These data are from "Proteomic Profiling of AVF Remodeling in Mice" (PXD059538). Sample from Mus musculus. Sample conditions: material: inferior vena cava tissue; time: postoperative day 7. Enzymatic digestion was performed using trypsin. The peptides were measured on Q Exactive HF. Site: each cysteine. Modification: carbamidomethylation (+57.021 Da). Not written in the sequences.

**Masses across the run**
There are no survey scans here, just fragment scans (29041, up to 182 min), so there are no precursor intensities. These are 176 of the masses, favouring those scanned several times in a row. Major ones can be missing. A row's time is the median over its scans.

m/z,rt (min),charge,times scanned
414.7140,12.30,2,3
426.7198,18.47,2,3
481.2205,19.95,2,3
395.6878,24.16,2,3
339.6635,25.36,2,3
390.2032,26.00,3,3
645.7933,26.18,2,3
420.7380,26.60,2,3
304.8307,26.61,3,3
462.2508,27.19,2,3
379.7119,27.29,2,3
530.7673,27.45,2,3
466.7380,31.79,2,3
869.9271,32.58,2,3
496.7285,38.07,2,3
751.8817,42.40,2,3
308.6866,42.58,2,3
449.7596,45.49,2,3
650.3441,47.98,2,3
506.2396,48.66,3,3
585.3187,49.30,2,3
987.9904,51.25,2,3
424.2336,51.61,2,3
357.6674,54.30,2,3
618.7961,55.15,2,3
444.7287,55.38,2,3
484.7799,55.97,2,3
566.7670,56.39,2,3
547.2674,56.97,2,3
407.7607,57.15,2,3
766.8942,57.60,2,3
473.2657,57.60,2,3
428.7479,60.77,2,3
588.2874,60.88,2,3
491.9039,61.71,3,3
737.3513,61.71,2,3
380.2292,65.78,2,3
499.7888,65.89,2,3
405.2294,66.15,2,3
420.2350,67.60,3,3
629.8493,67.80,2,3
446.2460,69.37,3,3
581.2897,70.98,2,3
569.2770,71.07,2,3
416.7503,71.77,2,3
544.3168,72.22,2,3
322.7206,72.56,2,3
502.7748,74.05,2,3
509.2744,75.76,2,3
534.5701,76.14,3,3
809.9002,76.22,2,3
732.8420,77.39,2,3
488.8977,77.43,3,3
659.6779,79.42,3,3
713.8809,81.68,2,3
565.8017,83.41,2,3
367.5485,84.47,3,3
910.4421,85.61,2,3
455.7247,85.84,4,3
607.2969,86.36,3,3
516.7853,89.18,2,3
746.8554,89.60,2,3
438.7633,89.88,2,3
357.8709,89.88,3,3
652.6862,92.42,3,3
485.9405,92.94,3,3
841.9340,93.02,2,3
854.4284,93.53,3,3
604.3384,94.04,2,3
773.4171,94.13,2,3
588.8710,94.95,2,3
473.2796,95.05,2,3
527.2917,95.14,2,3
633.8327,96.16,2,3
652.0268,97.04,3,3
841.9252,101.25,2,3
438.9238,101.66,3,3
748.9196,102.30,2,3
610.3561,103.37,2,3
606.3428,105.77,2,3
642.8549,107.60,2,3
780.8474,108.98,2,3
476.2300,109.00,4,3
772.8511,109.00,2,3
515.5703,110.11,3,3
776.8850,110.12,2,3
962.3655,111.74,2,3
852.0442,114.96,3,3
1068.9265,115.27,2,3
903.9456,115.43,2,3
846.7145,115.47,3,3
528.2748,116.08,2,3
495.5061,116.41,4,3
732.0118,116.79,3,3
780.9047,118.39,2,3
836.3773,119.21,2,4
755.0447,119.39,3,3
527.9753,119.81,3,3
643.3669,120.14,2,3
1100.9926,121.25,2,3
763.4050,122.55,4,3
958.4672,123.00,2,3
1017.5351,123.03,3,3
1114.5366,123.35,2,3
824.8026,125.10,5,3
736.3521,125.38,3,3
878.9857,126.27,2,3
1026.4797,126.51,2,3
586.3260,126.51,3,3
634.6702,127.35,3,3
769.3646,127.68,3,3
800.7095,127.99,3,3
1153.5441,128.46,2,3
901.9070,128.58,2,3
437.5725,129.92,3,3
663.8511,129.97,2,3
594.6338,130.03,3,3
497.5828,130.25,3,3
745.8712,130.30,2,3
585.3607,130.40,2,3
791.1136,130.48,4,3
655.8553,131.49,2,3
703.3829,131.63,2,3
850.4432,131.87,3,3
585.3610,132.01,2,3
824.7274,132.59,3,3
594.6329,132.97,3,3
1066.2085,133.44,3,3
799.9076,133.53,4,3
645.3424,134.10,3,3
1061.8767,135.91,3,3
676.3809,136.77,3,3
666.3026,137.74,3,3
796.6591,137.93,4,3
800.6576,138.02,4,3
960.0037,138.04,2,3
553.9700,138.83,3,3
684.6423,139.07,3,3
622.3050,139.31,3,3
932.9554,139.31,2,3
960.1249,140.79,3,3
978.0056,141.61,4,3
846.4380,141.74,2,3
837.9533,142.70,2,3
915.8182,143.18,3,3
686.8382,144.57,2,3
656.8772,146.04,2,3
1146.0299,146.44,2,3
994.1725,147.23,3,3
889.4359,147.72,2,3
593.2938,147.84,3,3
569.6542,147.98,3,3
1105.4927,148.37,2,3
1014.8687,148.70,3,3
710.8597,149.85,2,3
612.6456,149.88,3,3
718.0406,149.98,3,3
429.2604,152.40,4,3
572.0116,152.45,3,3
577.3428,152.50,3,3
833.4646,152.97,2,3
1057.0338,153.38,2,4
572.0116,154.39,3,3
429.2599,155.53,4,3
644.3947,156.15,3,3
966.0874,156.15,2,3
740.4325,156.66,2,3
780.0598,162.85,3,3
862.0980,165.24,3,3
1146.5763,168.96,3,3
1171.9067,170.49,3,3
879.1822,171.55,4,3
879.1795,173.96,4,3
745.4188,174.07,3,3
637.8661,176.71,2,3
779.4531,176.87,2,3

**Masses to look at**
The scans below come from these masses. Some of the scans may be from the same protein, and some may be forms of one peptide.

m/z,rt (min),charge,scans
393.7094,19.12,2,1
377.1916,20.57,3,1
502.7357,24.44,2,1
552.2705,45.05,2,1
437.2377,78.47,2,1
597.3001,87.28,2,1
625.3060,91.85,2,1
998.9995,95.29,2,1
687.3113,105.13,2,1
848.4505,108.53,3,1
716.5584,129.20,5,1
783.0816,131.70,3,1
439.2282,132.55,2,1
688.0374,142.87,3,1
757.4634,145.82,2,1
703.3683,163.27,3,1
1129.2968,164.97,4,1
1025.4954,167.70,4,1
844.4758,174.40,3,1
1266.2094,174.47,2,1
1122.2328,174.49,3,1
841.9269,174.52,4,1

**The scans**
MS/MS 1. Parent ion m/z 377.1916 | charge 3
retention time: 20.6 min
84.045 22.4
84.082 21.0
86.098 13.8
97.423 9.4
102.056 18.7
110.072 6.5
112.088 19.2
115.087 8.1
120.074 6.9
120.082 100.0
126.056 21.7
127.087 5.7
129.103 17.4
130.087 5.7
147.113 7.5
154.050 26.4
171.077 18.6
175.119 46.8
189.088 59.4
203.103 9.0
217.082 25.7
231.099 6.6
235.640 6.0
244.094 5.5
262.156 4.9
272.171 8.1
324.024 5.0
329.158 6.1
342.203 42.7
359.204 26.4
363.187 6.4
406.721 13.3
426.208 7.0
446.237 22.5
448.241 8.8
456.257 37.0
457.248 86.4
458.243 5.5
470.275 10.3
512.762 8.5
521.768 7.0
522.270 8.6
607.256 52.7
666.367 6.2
Best match: SETEARPPSR
Confidence: 99%
From: Isoform 2 of Synaptopodin (Synpo, Q8CC35-2) (or a close relative)
Marked peaks:
mz,ion
84.05,imm. E-H2O
102.06,imm. E
112.09,imm. R-NH3
175.12,y1+
189.09,a2+
203.10,int ET-CO
217.08,b2+
231.10,int ET
342.20,y6++
359.20,y3+
406.72,y7++
448.24,y8-H2O++
456.26,y4+
457.25,y8++
512.76,y9-H2O++
521.77,y9++
522.27,y9++ iso1
666.37,y6-NH3+

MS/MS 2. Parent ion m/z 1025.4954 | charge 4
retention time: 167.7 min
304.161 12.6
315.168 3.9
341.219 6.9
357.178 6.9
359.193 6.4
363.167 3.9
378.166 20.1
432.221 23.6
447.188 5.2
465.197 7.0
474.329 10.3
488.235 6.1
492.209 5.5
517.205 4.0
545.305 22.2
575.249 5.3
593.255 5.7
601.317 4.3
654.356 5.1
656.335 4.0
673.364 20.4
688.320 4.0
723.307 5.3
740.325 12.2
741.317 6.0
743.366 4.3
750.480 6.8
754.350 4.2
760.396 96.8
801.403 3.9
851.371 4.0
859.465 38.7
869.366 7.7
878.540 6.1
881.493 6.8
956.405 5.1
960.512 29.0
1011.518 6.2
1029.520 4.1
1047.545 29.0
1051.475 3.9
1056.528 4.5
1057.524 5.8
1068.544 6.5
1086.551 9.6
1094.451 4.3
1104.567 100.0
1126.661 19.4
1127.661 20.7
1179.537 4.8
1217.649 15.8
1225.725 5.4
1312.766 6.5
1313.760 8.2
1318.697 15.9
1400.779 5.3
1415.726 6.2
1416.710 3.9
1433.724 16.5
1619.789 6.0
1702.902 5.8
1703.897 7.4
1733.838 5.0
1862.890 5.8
Best match: DYVSQFESSSLGQQLNLNLLENWDTLGSTVSQLQER
Confidence: 90%
From: Apolipoprotein A-I (Apoa1, Q00623)
Marked peaks:
mz,ion
304.16,y2+
315.17,int VSQ
341.22,int LNL
357.18,int LEN
363.17,int SQF
378.17,b3+
432.22,y3+
447.19,b4-H2O+
465.20,b4+
492.21,int SQFE
517.21,int NWDT
545.31,y4+
575.25,b5-H2O+
593.26,b5+
656.34,y5-NH3+
673.36,y5+
740.33,b6+
743.37,y6-NH3+
760.40,y6+
801.40,y14-H2O++
859.47,y7+
869.37,b7+
956.41,b8+
960.51,y8+
1047.55,y9+
1086.55,y10-H2O+
1104.57,y10+
1217.65,y11+
1318.70,y12+
1415.73,y13-H2O+
1416.71,y13-NH3+
1433.72,y13+
1733.84,y15+
1862.89,y16+
Likely also present: SSIAELNNNIQSVSDTSSVTFQYLTLLK [z=3] - b4+ 359.19, y4+ 474.33, b5+ 488.24, b6+ 601.32, y6+ 750.48, y7+ 878.54, b10+ 1056.53, y10+ 1225.73, y15+ 1702.90

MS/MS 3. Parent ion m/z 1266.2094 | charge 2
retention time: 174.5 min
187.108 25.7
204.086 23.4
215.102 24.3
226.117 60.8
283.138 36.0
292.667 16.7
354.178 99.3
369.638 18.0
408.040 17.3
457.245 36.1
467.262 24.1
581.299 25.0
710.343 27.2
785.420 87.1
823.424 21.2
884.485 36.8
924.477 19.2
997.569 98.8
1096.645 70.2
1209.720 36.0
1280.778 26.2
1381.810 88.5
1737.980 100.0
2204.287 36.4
Best match: DVIPQGAINELTALVLVNTIYFK
Confidence: 90%
From: Antithrombin-III (Serpinc1, P32261)
Marked peaks:
mz,ion
187.11,a2+
215.10,b2+
226.12,int PQ
283.14,int PQG
354.18,int PQGA
457.25,y3+
467.26,int PQGAI
785.42,y6+
884.49,y7+
997.57,y8+
1096.65,y9+
1209.72,y10+
1280.78,y11+
1381.81,y12+
1737.98,y15+

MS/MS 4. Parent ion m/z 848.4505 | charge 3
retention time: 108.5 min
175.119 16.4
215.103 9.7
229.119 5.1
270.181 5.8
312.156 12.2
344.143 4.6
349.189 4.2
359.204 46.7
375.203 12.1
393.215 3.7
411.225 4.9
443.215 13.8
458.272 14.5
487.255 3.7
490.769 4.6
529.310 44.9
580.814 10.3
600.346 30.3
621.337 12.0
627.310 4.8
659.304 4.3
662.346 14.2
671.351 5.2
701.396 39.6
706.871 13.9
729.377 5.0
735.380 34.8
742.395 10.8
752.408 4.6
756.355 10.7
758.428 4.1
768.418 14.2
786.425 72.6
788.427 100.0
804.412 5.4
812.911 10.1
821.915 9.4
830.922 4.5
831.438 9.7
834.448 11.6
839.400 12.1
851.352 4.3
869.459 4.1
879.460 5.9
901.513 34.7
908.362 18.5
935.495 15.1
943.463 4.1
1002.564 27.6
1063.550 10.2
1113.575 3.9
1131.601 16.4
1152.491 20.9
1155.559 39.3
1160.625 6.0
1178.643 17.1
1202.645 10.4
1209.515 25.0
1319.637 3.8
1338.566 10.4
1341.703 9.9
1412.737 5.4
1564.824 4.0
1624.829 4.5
Best match: RPLGNFTPPPTYAETLSTAPVASR
Confidence: 99%
From: Isoform 2 of Synaptopodin (Synpo, Q8CC35-2) (or a close relative)
Marked peaks:
mz,ion
175.12,y1+
393.22,int TPPP
490.77,b9++
529.31,y5+
580.81,b11-H2O++
600.35,y6+
627.31,int PPPTYA
659.30,int PPTYAE
662.35,b12-H2O++
671.35,b12++
701.40,y7+
706.87,b13++
758.43,a7+
768.42,b7-H2O+
786.43,b7+
788.43,y8+
812.91,b15-H2O++
821.92,b15++
869.46,b16-H2O++
879.46,y17++
901.51,y9+
1002.56,y10+
1131.60,y11+
1160.63,b11-H2O+
1178.64,b11+
1202.65,y12+
1341.70,b12+
1412.74,b13+
1624.83,b15-H2O+
Likely also present: GLVEPVDVVDNADGTQTVNYVPSR [z=3] - b3+ 270.18, y3+ 359.20, y4+ 458.27, y5+ 621.34, y6+ 735.38, y7+ 834.45, y8+ 935.50, y9+ 1063.55

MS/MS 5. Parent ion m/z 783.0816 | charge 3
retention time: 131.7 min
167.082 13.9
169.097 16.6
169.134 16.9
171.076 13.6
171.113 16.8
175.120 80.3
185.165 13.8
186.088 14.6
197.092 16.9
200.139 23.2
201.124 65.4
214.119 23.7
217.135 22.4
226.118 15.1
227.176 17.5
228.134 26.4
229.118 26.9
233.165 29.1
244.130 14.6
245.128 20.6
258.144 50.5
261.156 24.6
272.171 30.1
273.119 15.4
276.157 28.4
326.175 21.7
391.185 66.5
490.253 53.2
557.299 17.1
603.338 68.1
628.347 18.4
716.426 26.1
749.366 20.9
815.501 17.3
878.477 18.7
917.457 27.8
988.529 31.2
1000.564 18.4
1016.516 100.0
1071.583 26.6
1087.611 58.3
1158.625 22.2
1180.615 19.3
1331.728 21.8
Best match: unassigned

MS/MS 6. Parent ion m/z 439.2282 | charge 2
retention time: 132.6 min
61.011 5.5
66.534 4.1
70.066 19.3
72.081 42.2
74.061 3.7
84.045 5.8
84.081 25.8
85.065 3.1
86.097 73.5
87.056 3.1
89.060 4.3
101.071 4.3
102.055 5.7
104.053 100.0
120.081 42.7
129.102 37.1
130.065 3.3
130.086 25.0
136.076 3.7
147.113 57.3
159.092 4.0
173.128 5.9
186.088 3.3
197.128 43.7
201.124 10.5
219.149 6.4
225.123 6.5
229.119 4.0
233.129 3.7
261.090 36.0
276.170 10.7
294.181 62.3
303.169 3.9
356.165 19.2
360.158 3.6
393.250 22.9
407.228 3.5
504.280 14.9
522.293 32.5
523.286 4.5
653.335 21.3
Best match: [Gln->pyro-Glu]-QLMEVFK
Confidence: 99%
From: Antithrombin-III (Serpinc1, P32261)
Marked peaks:
mz,ion
72.08,imm. V
84.05,a1+
84.08,imm. K-NH3
86.10,imm. L/I
101.07,imm. Q
102.06,imm. E
104.05,imm. M
120.08,imm. F
129.10,y1-H2O+
130.09,y1-NH3+
147.11,y1+
197.13,a2+
201.12,int EV-CO
225.12,b2+
229.12,int EV
261.09,int ME
276.17,y2-H2O+
294.18,y2+
356.17,b3+
360.16,int MEV
393.25,y3+
504.28,y4-H2O+
522.29,y4+
653.34,y5+

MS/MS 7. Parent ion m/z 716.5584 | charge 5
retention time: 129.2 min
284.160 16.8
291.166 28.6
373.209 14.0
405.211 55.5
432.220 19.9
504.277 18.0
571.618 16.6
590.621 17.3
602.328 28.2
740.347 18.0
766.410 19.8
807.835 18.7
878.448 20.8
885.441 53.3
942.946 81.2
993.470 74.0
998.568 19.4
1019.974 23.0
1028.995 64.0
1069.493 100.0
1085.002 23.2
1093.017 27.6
Best match: VLDGMTVVHSIELQATDGHDRPLTDCTIVNSGK
Confidence: 90%
From: Peptidyl-prolyl cis-trans isomerase C (Ppic, P30412)
Marked peaks:
mz,ion
291.17,y3+
405.21,y4+
504.28,y5+
571.62,y15+++
590.62,y16+++
878.45,y8+
885.44,y16++
942.95,y17++
993.47,y9+
1019.97,y19-H2O++
1029.00,y19++
1093.02,y20++

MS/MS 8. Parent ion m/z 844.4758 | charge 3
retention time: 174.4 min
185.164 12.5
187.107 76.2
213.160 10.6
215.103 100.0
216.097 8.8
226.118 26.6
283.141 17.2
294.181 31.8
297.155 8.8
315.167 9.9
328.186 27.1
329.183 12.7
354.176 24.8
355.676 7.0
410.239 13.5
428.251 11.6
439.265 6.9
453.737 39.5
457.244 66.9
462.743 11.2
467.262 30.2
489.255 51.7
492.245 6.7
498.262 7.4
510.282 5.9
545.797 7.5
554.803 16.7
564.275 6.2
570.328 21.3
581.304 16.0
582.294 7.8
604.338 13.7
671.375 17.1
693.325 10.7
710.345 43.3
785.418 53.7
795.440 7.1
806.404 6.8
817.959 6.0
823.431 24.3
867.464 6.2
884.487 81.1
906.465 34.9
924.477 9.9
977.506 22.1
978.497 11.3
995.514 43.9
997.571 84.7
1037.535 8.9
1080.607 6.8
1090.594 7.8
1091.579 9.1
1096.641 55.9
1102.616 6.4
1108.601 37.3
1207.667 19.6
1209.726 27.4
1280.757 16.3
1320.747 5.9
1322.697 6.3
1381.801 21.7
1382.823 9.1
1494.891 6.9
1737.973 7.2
The same neutral mass as scan 3, in a different charge state and at about the same time. Shared peaks include scan 3's y6+, y7+, y8+, y9+, y10+, y11+, y12+ and y15+.
Best match: DVIPQGAINELTALVLVNTIYFK
Confidence: 99%
From: Antithrombin-III (Serpinc1, P32261)
Marked peaks:
mz,ion
185.16,int VI-CO
187.11,a2+
213.16,int VI
215.10,b2+
216.10,int NT
226.12,int PQ
283.14,int PQG
294.18,y2+
297.16,int VNT-H2O
315.17,int VNT
328.19,b3+
329.18,int NTI
354.18,int PQGA
428.25,int LVNT
457.24,y3+
467.26,int PQGAI
492.25,int NTIY
570.33,y4+
581.30,int PQGAIN
671.38,y5+
785.42,y6+
867.46,y7-NH3+
884.49,y7+
997.57,y8+
1096.64,y9+
1102.62,y20++
1209.73,y10+
1280.76,y11+
1322.70,b13+
1381.80,y12+
1494.89,y13+
1737.97,y15+

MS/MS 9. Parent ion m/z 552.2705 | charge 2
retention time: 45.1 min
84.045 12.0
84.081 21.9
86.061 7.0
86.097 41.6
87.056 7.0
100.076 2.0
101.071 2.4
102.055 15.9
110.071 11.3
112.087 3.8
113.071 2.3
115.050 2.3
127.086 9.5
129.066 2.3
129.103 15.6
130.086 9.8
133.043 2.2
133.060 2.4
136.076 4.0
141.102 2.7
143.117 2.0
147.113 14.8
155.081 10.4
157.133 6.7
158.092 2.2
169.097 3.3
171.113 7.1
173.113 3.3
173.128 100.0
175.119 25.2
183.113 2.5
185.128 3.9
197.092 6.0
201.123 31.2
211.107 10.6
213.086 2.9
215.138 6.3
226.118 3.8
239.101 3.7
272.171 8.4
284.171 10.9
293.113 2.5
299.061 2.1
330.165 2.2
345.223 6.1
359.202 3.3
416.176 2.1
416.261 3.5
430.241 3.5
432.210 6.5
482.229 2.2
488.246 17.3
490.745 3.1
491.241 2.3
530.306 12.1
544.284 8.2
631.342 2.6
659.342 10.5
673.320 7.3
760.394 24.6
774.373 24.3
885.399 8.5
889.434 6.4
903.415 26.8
Best match: LSEAEDNVAR
Confidence: 90%
From: FERM and PDZ domain-containing protein 4 (Frmpd4, A2AFR3)
Marked peaks:
mz,ion
84.05,imm. E-H2O
86.10,imm. L/I
87.06,imm. N
102.06,imm. E
112.09,imm. R-NH3
143.12,int VA-CO
158.09,y1-NH3+
171.11,int VA
173.13,a2+
175.12,y1+
183.11,b2-H2O+
201.12,b2+
330.17,b3+
345.22,y3+
774.37,y7+
885.40,y8-H2O+
903.42,y8+

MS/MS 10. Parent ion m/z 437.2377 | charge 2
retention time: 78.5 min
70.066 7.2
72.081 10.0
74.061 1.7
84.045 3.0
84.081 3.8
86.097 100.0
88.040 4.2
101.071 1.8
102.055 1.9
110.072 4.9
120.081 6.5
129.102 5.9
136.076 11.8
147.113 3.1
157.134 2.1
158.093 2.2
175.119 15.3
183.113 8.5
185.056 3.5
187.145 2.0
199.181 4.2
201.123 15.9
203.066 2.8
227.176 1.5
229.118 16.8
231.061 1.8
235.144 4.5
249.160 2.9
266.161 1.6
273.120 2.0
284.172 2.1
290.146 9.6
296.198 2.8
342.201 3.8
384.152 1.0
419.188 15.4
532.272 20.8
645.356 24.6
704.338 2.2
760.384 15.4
Best match: LDLLEDR
Confidence: 99%
From: Neutral alpha-glucosidase AB (Ganab, Q8BHN3)
Marked peaks:
mz,ion
84.05,imm. E-H2O
86.10,imm. L/I
88.04,imm. D
102.06,imm. E
158.09,y1-NH3+
175.12,y1+
199.18,int LL-CO
201.12,a2+
227.18,int LL
229.12,b2+
273.12,y2-NH3+
290.15,y2+
342.20,b3+
419.19,y3+
532.27,y4+
645.36,y5+
760.38,y6+

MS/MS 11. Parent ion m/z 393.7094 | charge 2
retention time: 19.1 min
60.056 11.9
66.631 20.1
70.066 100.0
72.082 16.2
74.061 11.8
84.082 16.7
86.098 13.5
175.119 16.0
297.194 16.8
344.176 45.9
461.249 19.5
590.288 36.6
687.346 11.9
Best match: VPEATNR
Confidence: 99%
From: Antithrombin-III (Serpinc1, P32261)
Marked peaks:
mz,ion
70.07,imm. P
72.08,imm. V
74.06,imm. T
175.12,y1+
344.18,y6++
461.25,y4+
590.29,y5+
687.35,y6+

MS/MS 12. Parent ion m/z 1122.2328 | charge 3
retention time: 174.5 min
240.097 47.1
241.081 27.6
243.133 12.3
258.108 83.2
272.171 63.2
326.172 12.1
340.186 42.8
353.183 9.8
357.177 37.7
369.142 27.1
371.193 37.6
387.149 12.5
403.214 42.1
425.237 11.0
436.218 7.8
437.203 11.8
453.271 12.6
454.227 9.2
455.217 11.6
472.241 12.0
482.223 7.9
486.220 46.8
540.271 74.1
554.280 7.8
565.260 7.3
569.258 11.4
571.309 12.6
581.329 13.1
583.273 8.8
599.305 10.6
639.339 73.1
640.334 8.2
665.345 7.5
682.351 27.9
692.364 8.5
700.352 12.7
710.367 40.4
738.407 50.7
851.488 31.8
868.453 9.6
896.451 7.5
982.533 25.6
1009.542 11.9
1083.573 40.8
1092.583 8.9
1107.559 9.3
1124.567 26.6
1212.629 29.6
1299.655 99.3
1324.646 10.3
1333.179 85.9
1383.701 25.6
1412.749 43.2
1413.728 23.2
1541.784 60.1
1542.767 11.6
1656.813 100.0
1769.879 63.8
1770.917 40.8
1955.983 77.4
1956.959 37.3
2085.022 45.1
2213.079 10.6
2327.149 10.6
Best match: VEQELTPELLQEWLDELSETMLVVHMPR
Confidence: 99%
From: Antithrombin-III (Serpinc1, P32261)
Marked peaks:
mz,ion
240.10,int EQ-H2O
243.13,int EL
258.11,int EQ
272.17,y2+
340.19,int PEL
353.18,int QEL-H2O
357.18,b3+
369.14,int EQE-H2O
371.19,int QEL
387.15,int EQE
403.21,y3+
453.27,int PELL
472.24,int QELT
486.22,b4+
540.27,y4+
571.31,a5+
581.33,int PELLQ
599.31,b5+
639.34,y5+
682.35,b6-H2O+
700.35,b6+
738.41,y6+
851.49,y7+
982.53,y8+
1083.57,y9+
1212.63,y10+
1299.66,y11+
1324.65,y22-NH3++
1333.18,y22++
1383.70,y23++
1412.75,y12+
1541.78,y13+
1656.81,y14+
1769.88,y15+
1955.98,y16+
2085.02,y17+
2213.08,y18+

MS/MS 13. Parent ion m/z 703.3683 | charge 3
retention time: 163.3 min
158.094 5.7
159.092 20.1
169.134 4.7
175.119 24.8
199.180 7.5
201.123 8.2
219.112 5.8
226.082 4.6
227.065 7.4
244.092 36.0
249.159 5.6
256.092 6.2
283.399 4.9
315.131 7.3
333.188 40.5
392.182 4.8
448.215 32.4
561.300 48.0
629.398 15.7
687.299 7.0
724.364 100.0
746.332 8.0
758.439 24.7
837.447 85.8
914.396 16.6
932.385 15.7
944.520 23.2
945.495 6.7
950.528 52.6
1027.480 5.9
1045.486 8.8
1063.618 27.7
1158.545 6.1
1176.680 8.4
Best match: DQASDGLSSALLILYLDSAR
Confidence: 99%
From: Extended synaptotagmin-2 (Esyt2, Q3TZZ7)
Marked peaks:
mz,ion
158.09,y1-NH3+
175.12,y1+
201.12,int LS
226.08,b2-H2O+
227.07,b2-NH3+
244.09,b2+
315.13,b3+
333.19,y3+
392.18,int YLD
448.22,y4+
561.30,y5+
687.30,b7+
724.36,y6+
837.45,y7+
914.40,b10-H2O+
932.39,b10+
950.53,y8+
1027.48,b11-H2O+
1045.49,b11+
1063.62,y9+
1158.55,b12+
1176.68,y10+

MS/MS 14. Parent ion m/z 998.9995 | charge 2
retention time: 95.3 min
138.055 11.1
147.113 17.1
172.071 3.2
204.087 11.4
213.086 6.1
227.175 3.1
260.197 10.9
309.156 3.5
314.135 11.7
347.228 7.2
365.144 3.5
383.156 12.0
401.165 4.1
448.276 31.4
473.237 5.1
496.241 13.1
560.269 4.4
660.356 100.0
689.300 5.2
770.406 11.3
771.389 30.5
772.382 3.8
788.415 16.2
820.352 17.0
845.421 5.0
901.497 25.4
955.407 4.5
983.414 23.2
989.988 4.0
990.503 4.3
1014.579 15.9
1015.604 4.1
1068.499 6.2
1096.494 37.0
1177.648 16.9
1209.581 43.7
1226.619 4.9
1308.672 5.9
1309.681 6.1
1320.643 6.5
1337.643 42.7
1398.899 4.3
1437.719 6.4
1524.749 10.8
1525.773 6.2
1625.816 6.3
Best match: unidentified

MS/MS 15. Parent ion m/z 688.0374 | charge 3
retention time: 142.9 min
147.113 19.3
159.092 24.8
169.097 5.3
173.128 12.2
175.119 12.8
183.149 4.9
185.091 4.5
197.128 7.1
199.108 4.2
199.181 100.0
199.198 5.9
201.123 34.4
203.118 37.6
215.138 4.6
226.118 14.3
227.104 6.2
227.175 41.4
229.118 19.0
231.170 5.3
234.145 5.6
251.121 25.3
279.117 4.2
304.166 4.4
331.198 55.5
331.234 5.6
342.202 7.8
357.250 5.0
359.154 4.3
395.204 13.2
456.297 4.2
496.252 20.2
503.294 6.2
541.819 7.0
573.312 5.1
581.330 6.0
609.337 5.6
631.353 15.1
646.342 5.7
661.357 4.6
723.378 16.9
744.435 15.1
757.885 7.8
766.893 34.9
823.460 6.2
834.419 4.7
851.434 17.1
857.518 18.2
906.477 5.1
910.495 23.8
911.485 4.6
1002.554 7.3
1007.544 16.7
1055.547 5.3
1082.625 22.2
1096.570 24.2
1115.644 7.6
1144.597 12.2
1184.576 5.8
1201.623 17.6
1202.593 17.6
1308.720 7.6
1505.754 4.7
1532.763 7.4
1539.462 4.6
Best match: LIVGFPAYGHTFILSDPSK
Confidence: 99%
From: Chitinase-like protein 3 (Chil3, O35744) (or a close relative)
Marked peaks:
mz,ion
147.11,y1+
199.18,a2+
227.18,b2+
234.15,y2+
304.17,int VGF
331.20,y3+
646.34,y6+
757.89,y14-H2O++
766.89,y14++
1007.54,y9+
1144.60,y10+
1201.62,y11+
1532.76,y14+
Likely also present: FMWSEISYLAK [z=2] - b2+ 279.12, y3+ 331.23, y5+ 581.33, y7+ 823.46, y8+ 910.50, y9+ 1096.57

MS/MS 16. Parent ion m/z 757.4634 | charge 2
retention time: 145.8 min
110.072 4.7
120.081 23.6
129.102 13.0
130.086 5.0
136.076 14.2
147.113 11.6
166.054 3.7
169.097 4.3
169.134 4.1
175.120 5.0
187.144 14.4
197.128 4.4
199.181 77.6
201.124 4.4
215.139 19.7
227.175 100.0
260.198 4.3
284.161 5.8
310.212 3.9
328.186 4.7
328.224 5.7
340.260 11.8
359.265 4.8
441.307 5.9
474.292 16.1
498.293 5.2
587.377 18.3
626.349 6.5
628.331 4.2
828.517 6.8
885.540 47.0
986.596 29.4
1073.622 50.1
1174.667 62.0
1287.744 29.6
Best match: LLLTSTGAGIIDVIK
Confidence: 99%
From: Chitinase-like protein 3 (Chil3, O35744)
Marked peaks:
mz,ion
129.10,y1-H2O+
130.09,y1-NH3+
147.11,y1+
187.14,int LT-CO
197.13,int LT-H2O
199.18,a2+
215.14,int LT
227.18,b2+
260.20,y2+
310.21,int LLT-H2O
328.19,int IDV
328.22,int LLT
340.26,b3+
359.27,y3+
441.31,b4+
474.29,y4+
587.38,y5+
828.52,y8+
885.54,y9+
986.60,y10+
1073.62,y11+
1174.67,y12+
1287.74,y13+

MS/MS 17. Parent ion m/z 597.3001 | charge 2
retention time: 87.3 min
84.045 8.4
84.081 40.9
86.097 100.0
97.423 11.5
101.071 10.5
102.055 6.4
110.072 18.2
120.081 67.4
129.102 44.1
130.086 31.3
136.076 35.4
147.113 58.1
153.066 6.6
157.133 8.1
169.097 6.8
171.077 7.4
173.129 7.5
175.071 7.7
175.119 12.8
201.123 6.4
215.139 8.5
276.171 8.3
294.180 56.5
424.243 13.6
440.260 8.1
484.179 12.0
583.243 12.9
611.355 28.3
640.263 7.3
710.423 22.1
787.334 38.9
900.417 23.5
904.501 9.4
Best match: DSSGHVGFIFK
Confidence: 99%
From: Syntenin-1 (Sdcbp, O08992)
Marked peaks:
mz,ion
84.08,imm. K-NH3
86.10,imm. L/I
110.07,imm. H
120.08,imm. F
129.10,y1-H2O+
130.09,y1-NH3+
147.11,y1+
175.07,a2+
276.17,y2-H2O+
294.18,y2+
424.24,y7++
484.18,b5+
583.24,b6+
611.36,y5+
640.26,b7+
710.42,y6+
787.33,b8+
900.42,b9+
904.50,y8+

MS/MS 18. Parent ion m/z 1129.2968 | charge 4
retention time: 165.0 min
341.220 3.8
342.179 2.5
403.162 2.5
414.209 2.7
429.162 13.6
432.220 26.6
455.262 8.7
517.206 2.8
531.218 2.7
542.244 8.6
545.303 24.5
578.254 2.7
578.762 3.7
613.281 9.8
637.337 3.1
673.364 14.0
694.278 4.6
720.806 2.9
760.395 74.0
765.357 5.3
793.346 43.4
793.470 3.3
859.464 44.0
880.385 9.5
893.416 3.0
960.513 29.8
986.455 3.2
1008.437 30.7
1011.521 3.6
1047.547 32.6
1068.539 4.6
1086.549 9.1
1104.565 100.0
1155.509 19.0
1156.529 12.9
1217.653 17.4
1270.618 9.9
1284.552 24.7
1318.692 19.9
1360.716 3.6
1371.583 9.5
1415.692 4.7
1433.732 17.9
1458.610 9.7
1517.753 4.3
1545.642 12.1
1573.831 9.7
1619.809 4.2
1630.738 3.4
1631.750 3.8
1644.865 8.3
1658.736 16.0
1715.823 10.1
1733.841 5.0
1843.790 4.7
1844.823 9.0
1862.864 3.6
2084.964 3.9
Relative to scan 2, the neutral mass is about 415.21 Da heavier. Shared peaks include scan 2's y8+, y9+, y10+, y11+, y12+, y13+, y15+ and y16+. Shifted by that mass: scan 2's b4+ to 880.39 (b8+ here), b6+ to 1155.51 (b10+ here), b7+ to 1284.55 (b11+ here), b8+ to 1371.58 (b12+ here).
Best match: DSGRDYVSQFESSSLGQQLNLNLLENWDTLGSTVSQLQER
Confidence: 99%
From: Apolipoprotein A-I (Apoa1, Q00623)
Marked peaks:
mz,ion
341.22,int LNL
342.18,int NLN
403.16,int WDT
414.21,y3-H2O+
432.22,y3+
455.26,int LNLN
517.21,int NWDT
531.22,b5+
545.30,y4+
578.25,b10++
578.76,b10++ iso1
673.36,y5+
694.28,b6+
720.81,b13-H2O++
760.40,y6+
765.36,a7+
793.35,b7+
859.46,y7+
880.39,b8+
960.51,y8+
986.46,b18++
1008.44,b9+
1047.55,y9+
1086.55,y10-H2O+
1104.57,y10+
1155.51,b10+
1156.53,b21++
1217.65,y11+
1284.55,b11+
1318.69,y12+
1371.58,b12+
1415.69,y13-H2O+
1433.73,y13+
1458.61,b13+
1545.64,b14+
1619.81,y14+
1630.74,a15+
1631.75,a15+ iso1
1658.74,b15+
1715.82,y15-H2O+
1733.84,y15+
1843.79,b17+
1862.86,y16+
2084.96,b19+

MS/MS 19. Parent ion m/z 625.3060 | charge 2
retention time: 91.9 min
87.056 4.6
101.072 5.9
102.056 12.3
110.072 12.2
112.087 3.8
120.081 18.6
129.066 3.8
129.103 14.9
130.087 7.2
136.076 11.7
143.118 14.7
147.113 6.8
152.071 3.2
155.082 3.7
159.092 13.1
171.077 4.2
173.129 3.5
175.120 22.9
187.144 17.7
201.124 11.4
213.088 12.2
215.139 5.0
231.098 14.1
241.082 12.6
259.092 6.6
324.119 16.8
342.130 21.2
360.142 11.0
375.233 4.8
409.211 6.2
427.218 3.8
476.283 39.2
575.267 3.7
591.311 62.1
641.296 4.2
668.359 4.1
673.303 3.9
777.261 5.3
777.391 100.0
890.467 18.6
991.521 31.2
Best match: EETLWDTTVR
Confidence: 99%
From: CD226 antigen (Cd226, Q8K4F0)
Marked peaks:
mz,ion
102.06,a1+
112.09,imm. R-NH3
159.09,imm. W
173.13,int TV-CO
175.12,y1+
187.14,int TL-CO
201.12,int TV
215.14,int TL
231.10,a2+
241.08,b2-H2O+
259.09,b2+
342.13,b3-H2O+
360.14,b3+
375.23,y3+
476.28,y4+
591.31,y5+
641.30,b5-H2O+
777.39,y6+
890.47,y7+
991.52,y8+

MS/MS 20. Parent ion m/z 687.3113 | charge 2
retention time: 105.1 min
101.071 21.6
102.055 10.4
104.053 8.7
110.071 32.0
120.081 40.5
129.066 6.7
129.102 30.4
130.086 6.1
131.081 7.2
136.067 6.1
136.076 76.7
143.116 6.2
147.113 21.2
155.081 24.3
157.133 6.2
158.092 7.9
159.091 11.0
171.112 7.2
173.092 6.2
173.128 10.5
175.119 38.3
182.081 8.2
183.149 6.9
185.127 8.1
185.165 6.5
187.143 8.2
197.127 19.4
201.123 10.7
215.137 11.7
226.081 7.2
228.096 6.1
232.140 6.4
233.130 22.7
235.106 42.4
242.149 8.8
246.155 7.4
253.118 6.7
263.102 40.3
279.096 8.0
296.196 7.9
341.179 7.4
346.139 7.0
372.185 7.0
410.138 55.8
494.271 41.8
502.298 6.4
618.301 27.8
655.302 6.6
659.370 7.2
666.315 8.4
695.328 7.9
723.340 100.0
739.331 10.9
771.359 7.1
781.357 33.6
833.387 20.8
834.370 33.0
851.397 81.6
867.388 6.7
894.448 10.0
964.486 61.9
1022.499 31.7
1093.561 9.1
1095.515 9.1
Best match: DFM[Oxidation]IQGGDFTAR
Confidence: 99%
From: Peptidyl-prolyl cis-trans isomerase C (Ppic, P30412)
Marked peaks:
mz,ion
101.07,imm. Q
104.05,imm. M
120.08,imm. F
155.08,int TA-H2O
158.09,y1-NH3+
173.09,int TA
175.12,y1+
235.11,a2+
242.15,int IQ
246.16,y2+
263.10,b2+
346.14,b3-CH4SO+
410.14,b3+
494.27,y4+
666.32,y6+
723.34,y7+
833.39,y8-H2O+
834.37,y8-NH3+
851.40,y8+
964.49,y9+

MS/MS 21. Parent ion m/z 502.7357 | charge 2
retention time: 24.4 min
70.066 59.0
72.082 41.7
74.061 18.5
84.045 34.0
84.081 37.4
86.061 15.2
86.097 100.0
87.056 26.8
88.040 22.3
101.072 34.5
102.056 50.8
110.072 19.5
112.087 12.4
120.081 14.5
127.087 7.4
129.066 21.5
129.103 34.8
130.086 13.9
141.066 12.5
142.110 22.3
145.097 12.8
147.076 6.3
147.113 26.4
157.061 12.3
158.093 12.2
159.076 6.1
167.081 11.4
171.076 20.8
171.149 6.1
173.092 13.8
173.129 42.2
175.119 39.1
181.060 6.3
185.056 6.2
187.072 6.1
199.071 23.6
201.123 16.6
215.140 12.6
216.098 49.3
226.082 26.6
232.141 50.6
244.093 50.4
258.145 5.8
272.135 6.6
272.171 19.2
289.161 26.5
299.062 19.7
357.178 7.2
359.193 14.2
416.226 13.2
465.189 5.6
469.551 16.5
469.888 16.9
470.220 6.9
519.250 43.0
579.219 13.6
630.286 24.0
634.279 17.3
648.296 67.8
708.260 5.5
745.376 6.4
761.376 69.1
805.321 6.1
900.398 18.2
Best match: NELETENR
Confidence: 99%
From: Protein Hook homolog 3 (Hook3, Q8BUK6)
Marked peaks:
mz,ion
74.06,imm. T
84.05,imm. E-H2O
86.10,imm. L/I
87.06,a1+
102.06,imm. E
112.09,imm. R-NH3
158.09,y1-NH3+
175.12,y1+
216.10,a2+
226.08,b2-H2O+
244.09,b2+
272.14,y2-NH3+
289.16,y2+
357.18,b3+
519.25,y4+
630.29,y5-H2O+
648.30,y5+
761.38,y6+

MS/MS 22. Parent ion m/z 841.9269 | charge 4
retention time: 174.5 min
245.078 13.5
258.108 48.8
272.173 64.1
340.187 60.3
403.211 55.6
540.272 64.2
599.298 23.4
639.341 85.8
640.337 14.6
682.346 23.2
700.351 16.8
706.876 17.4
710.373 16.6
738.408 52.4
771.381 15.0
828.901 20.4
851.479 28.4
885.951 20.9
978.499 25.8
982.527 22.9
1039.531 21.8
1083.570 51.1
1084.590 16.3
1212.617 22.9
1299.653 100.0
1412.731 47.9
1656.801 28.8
Same neutral mass as scan 12, at another charge and at about the same time. The peaks in common include scan 12's y6+, y7+, y8+, y9+, y10+, y11+, y12+ and y14+.
Best match: VEQELTPELLQEWLDELSETMLVVHMPR
Confidence: 99%
From: Antithrombin-III (Serpinc1, P32261)
Marked peaks:
mz,ion
245.08,int DE
258.11,int EQ
272.17,y2+
340.19,int PEL
403.21,y3+
540.27,y4+
599.30,b5+
639.34,y5+
682.35,b6-H2O+
700.35,b6+
706.88,y12++
710.37,int PELLQE
738.41,y6+
771.38,y13++
828.90,y14++
851.48,y7+
978.50,y16++
982.53,y8+
1039.53,b9+
1083.57,y9+
1212.62,y10+
1299.65,y11+
1412.73,y12+
1656.80,y14+

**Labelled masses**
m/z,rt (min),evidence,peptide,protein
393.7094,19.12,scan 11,VPEATNR,Serpinc1
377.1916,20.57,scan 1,SETEARPPSR,Synpo (or a close relative)
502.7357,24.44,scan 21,NELETENR,Hook3
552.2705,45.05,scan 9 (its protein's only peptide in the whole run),LSEAEDNVAR,Frmpd4 (rests on one peptide)
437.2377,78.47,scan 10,LDLLEDR,Ganab
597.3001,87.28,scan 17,DSSGHVGFIFK,Sdcbp
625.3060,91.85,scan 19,EETLWDTTVR,Cd226
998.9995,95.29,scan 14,unknown,-
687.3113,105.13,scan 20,DFM[Oxidation]IQGGDFTAR,Ppic
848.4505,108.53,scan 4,RPLGNFTPPPTYAETLSTAPVASR,Synpo (or a close relative)
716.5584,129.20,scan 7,VLDGMTVVHSIELQATDGHDRPLTDCTIVNSGK,Ppic
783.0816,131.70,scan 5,unknown,-
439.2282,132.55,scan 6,[Gln->pyro-Glu]-QLMEVFK,Serpinc1
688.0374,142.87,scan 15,LIVGFPAYGHTFILSDPSK,Chil3 (or a close relative)
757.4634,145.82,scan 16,LLLTSTGAGIIDVIK,Chil3
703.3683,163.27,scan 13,DQASDGLSSALLILYLDSAR,Esyt2
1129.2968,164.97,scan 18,DSGRDYVSQFESSSLGQQLNLNLLENWDTLGSTVSQLQER,Apoa1
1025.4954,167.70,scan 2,DYVSQFESSSLGQQLNLNLLENWDTLGSTVSQLQER,Apoa1
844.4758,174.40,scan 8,DVIPQGAINELTALVLVNTIYFK,Serpinc1
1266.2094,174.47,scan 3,DVIPQGAINELTALVLVNTIYFK,Serpinc1
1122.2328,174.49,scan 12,VEQELTPELLQEWLDELSETMLVVHMPR,Serpinc1
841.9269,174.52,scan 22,VEQELTPELLQEWLDELSETMLVVHMPR,Serpinc1

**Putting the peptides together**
- Scans 1 and 4: 2 peptides of Isoform 2 of Synaptopodin (Synpo, Q8CC35-2). These scans cover residues 302-325 and 747-756 of its 901 residues. Each could also come from a close relative.
- Scans 2 and 18: 2 peptides of Apolipoprotein A-I (Apoa1, Q00623). These scans cover residues 47-86 of its 264 residues.
- Scans 3, 6, 8, 11, 12 and 22: 4 peptides of Antithrombin-III (Serpinc1, P32261). These scans cover residues 73-79, 134-140, 233-255 and 328-355 of its 465 residues.
- Scans 7 and 20: 2 peptides of Peptidyl-prolyl cis-trans isomerase C (Ppic, P30412). These scans cover residues 93-104 and 166-198 of its 212 residues.
- Scans 15 and 16: 2 peptides of Chitinase-like protein 3 (Chil3, O35744). These scans cover residues 178-192 and 260-278 of its 398 residues. 1 of the peptides could also come from a close relative.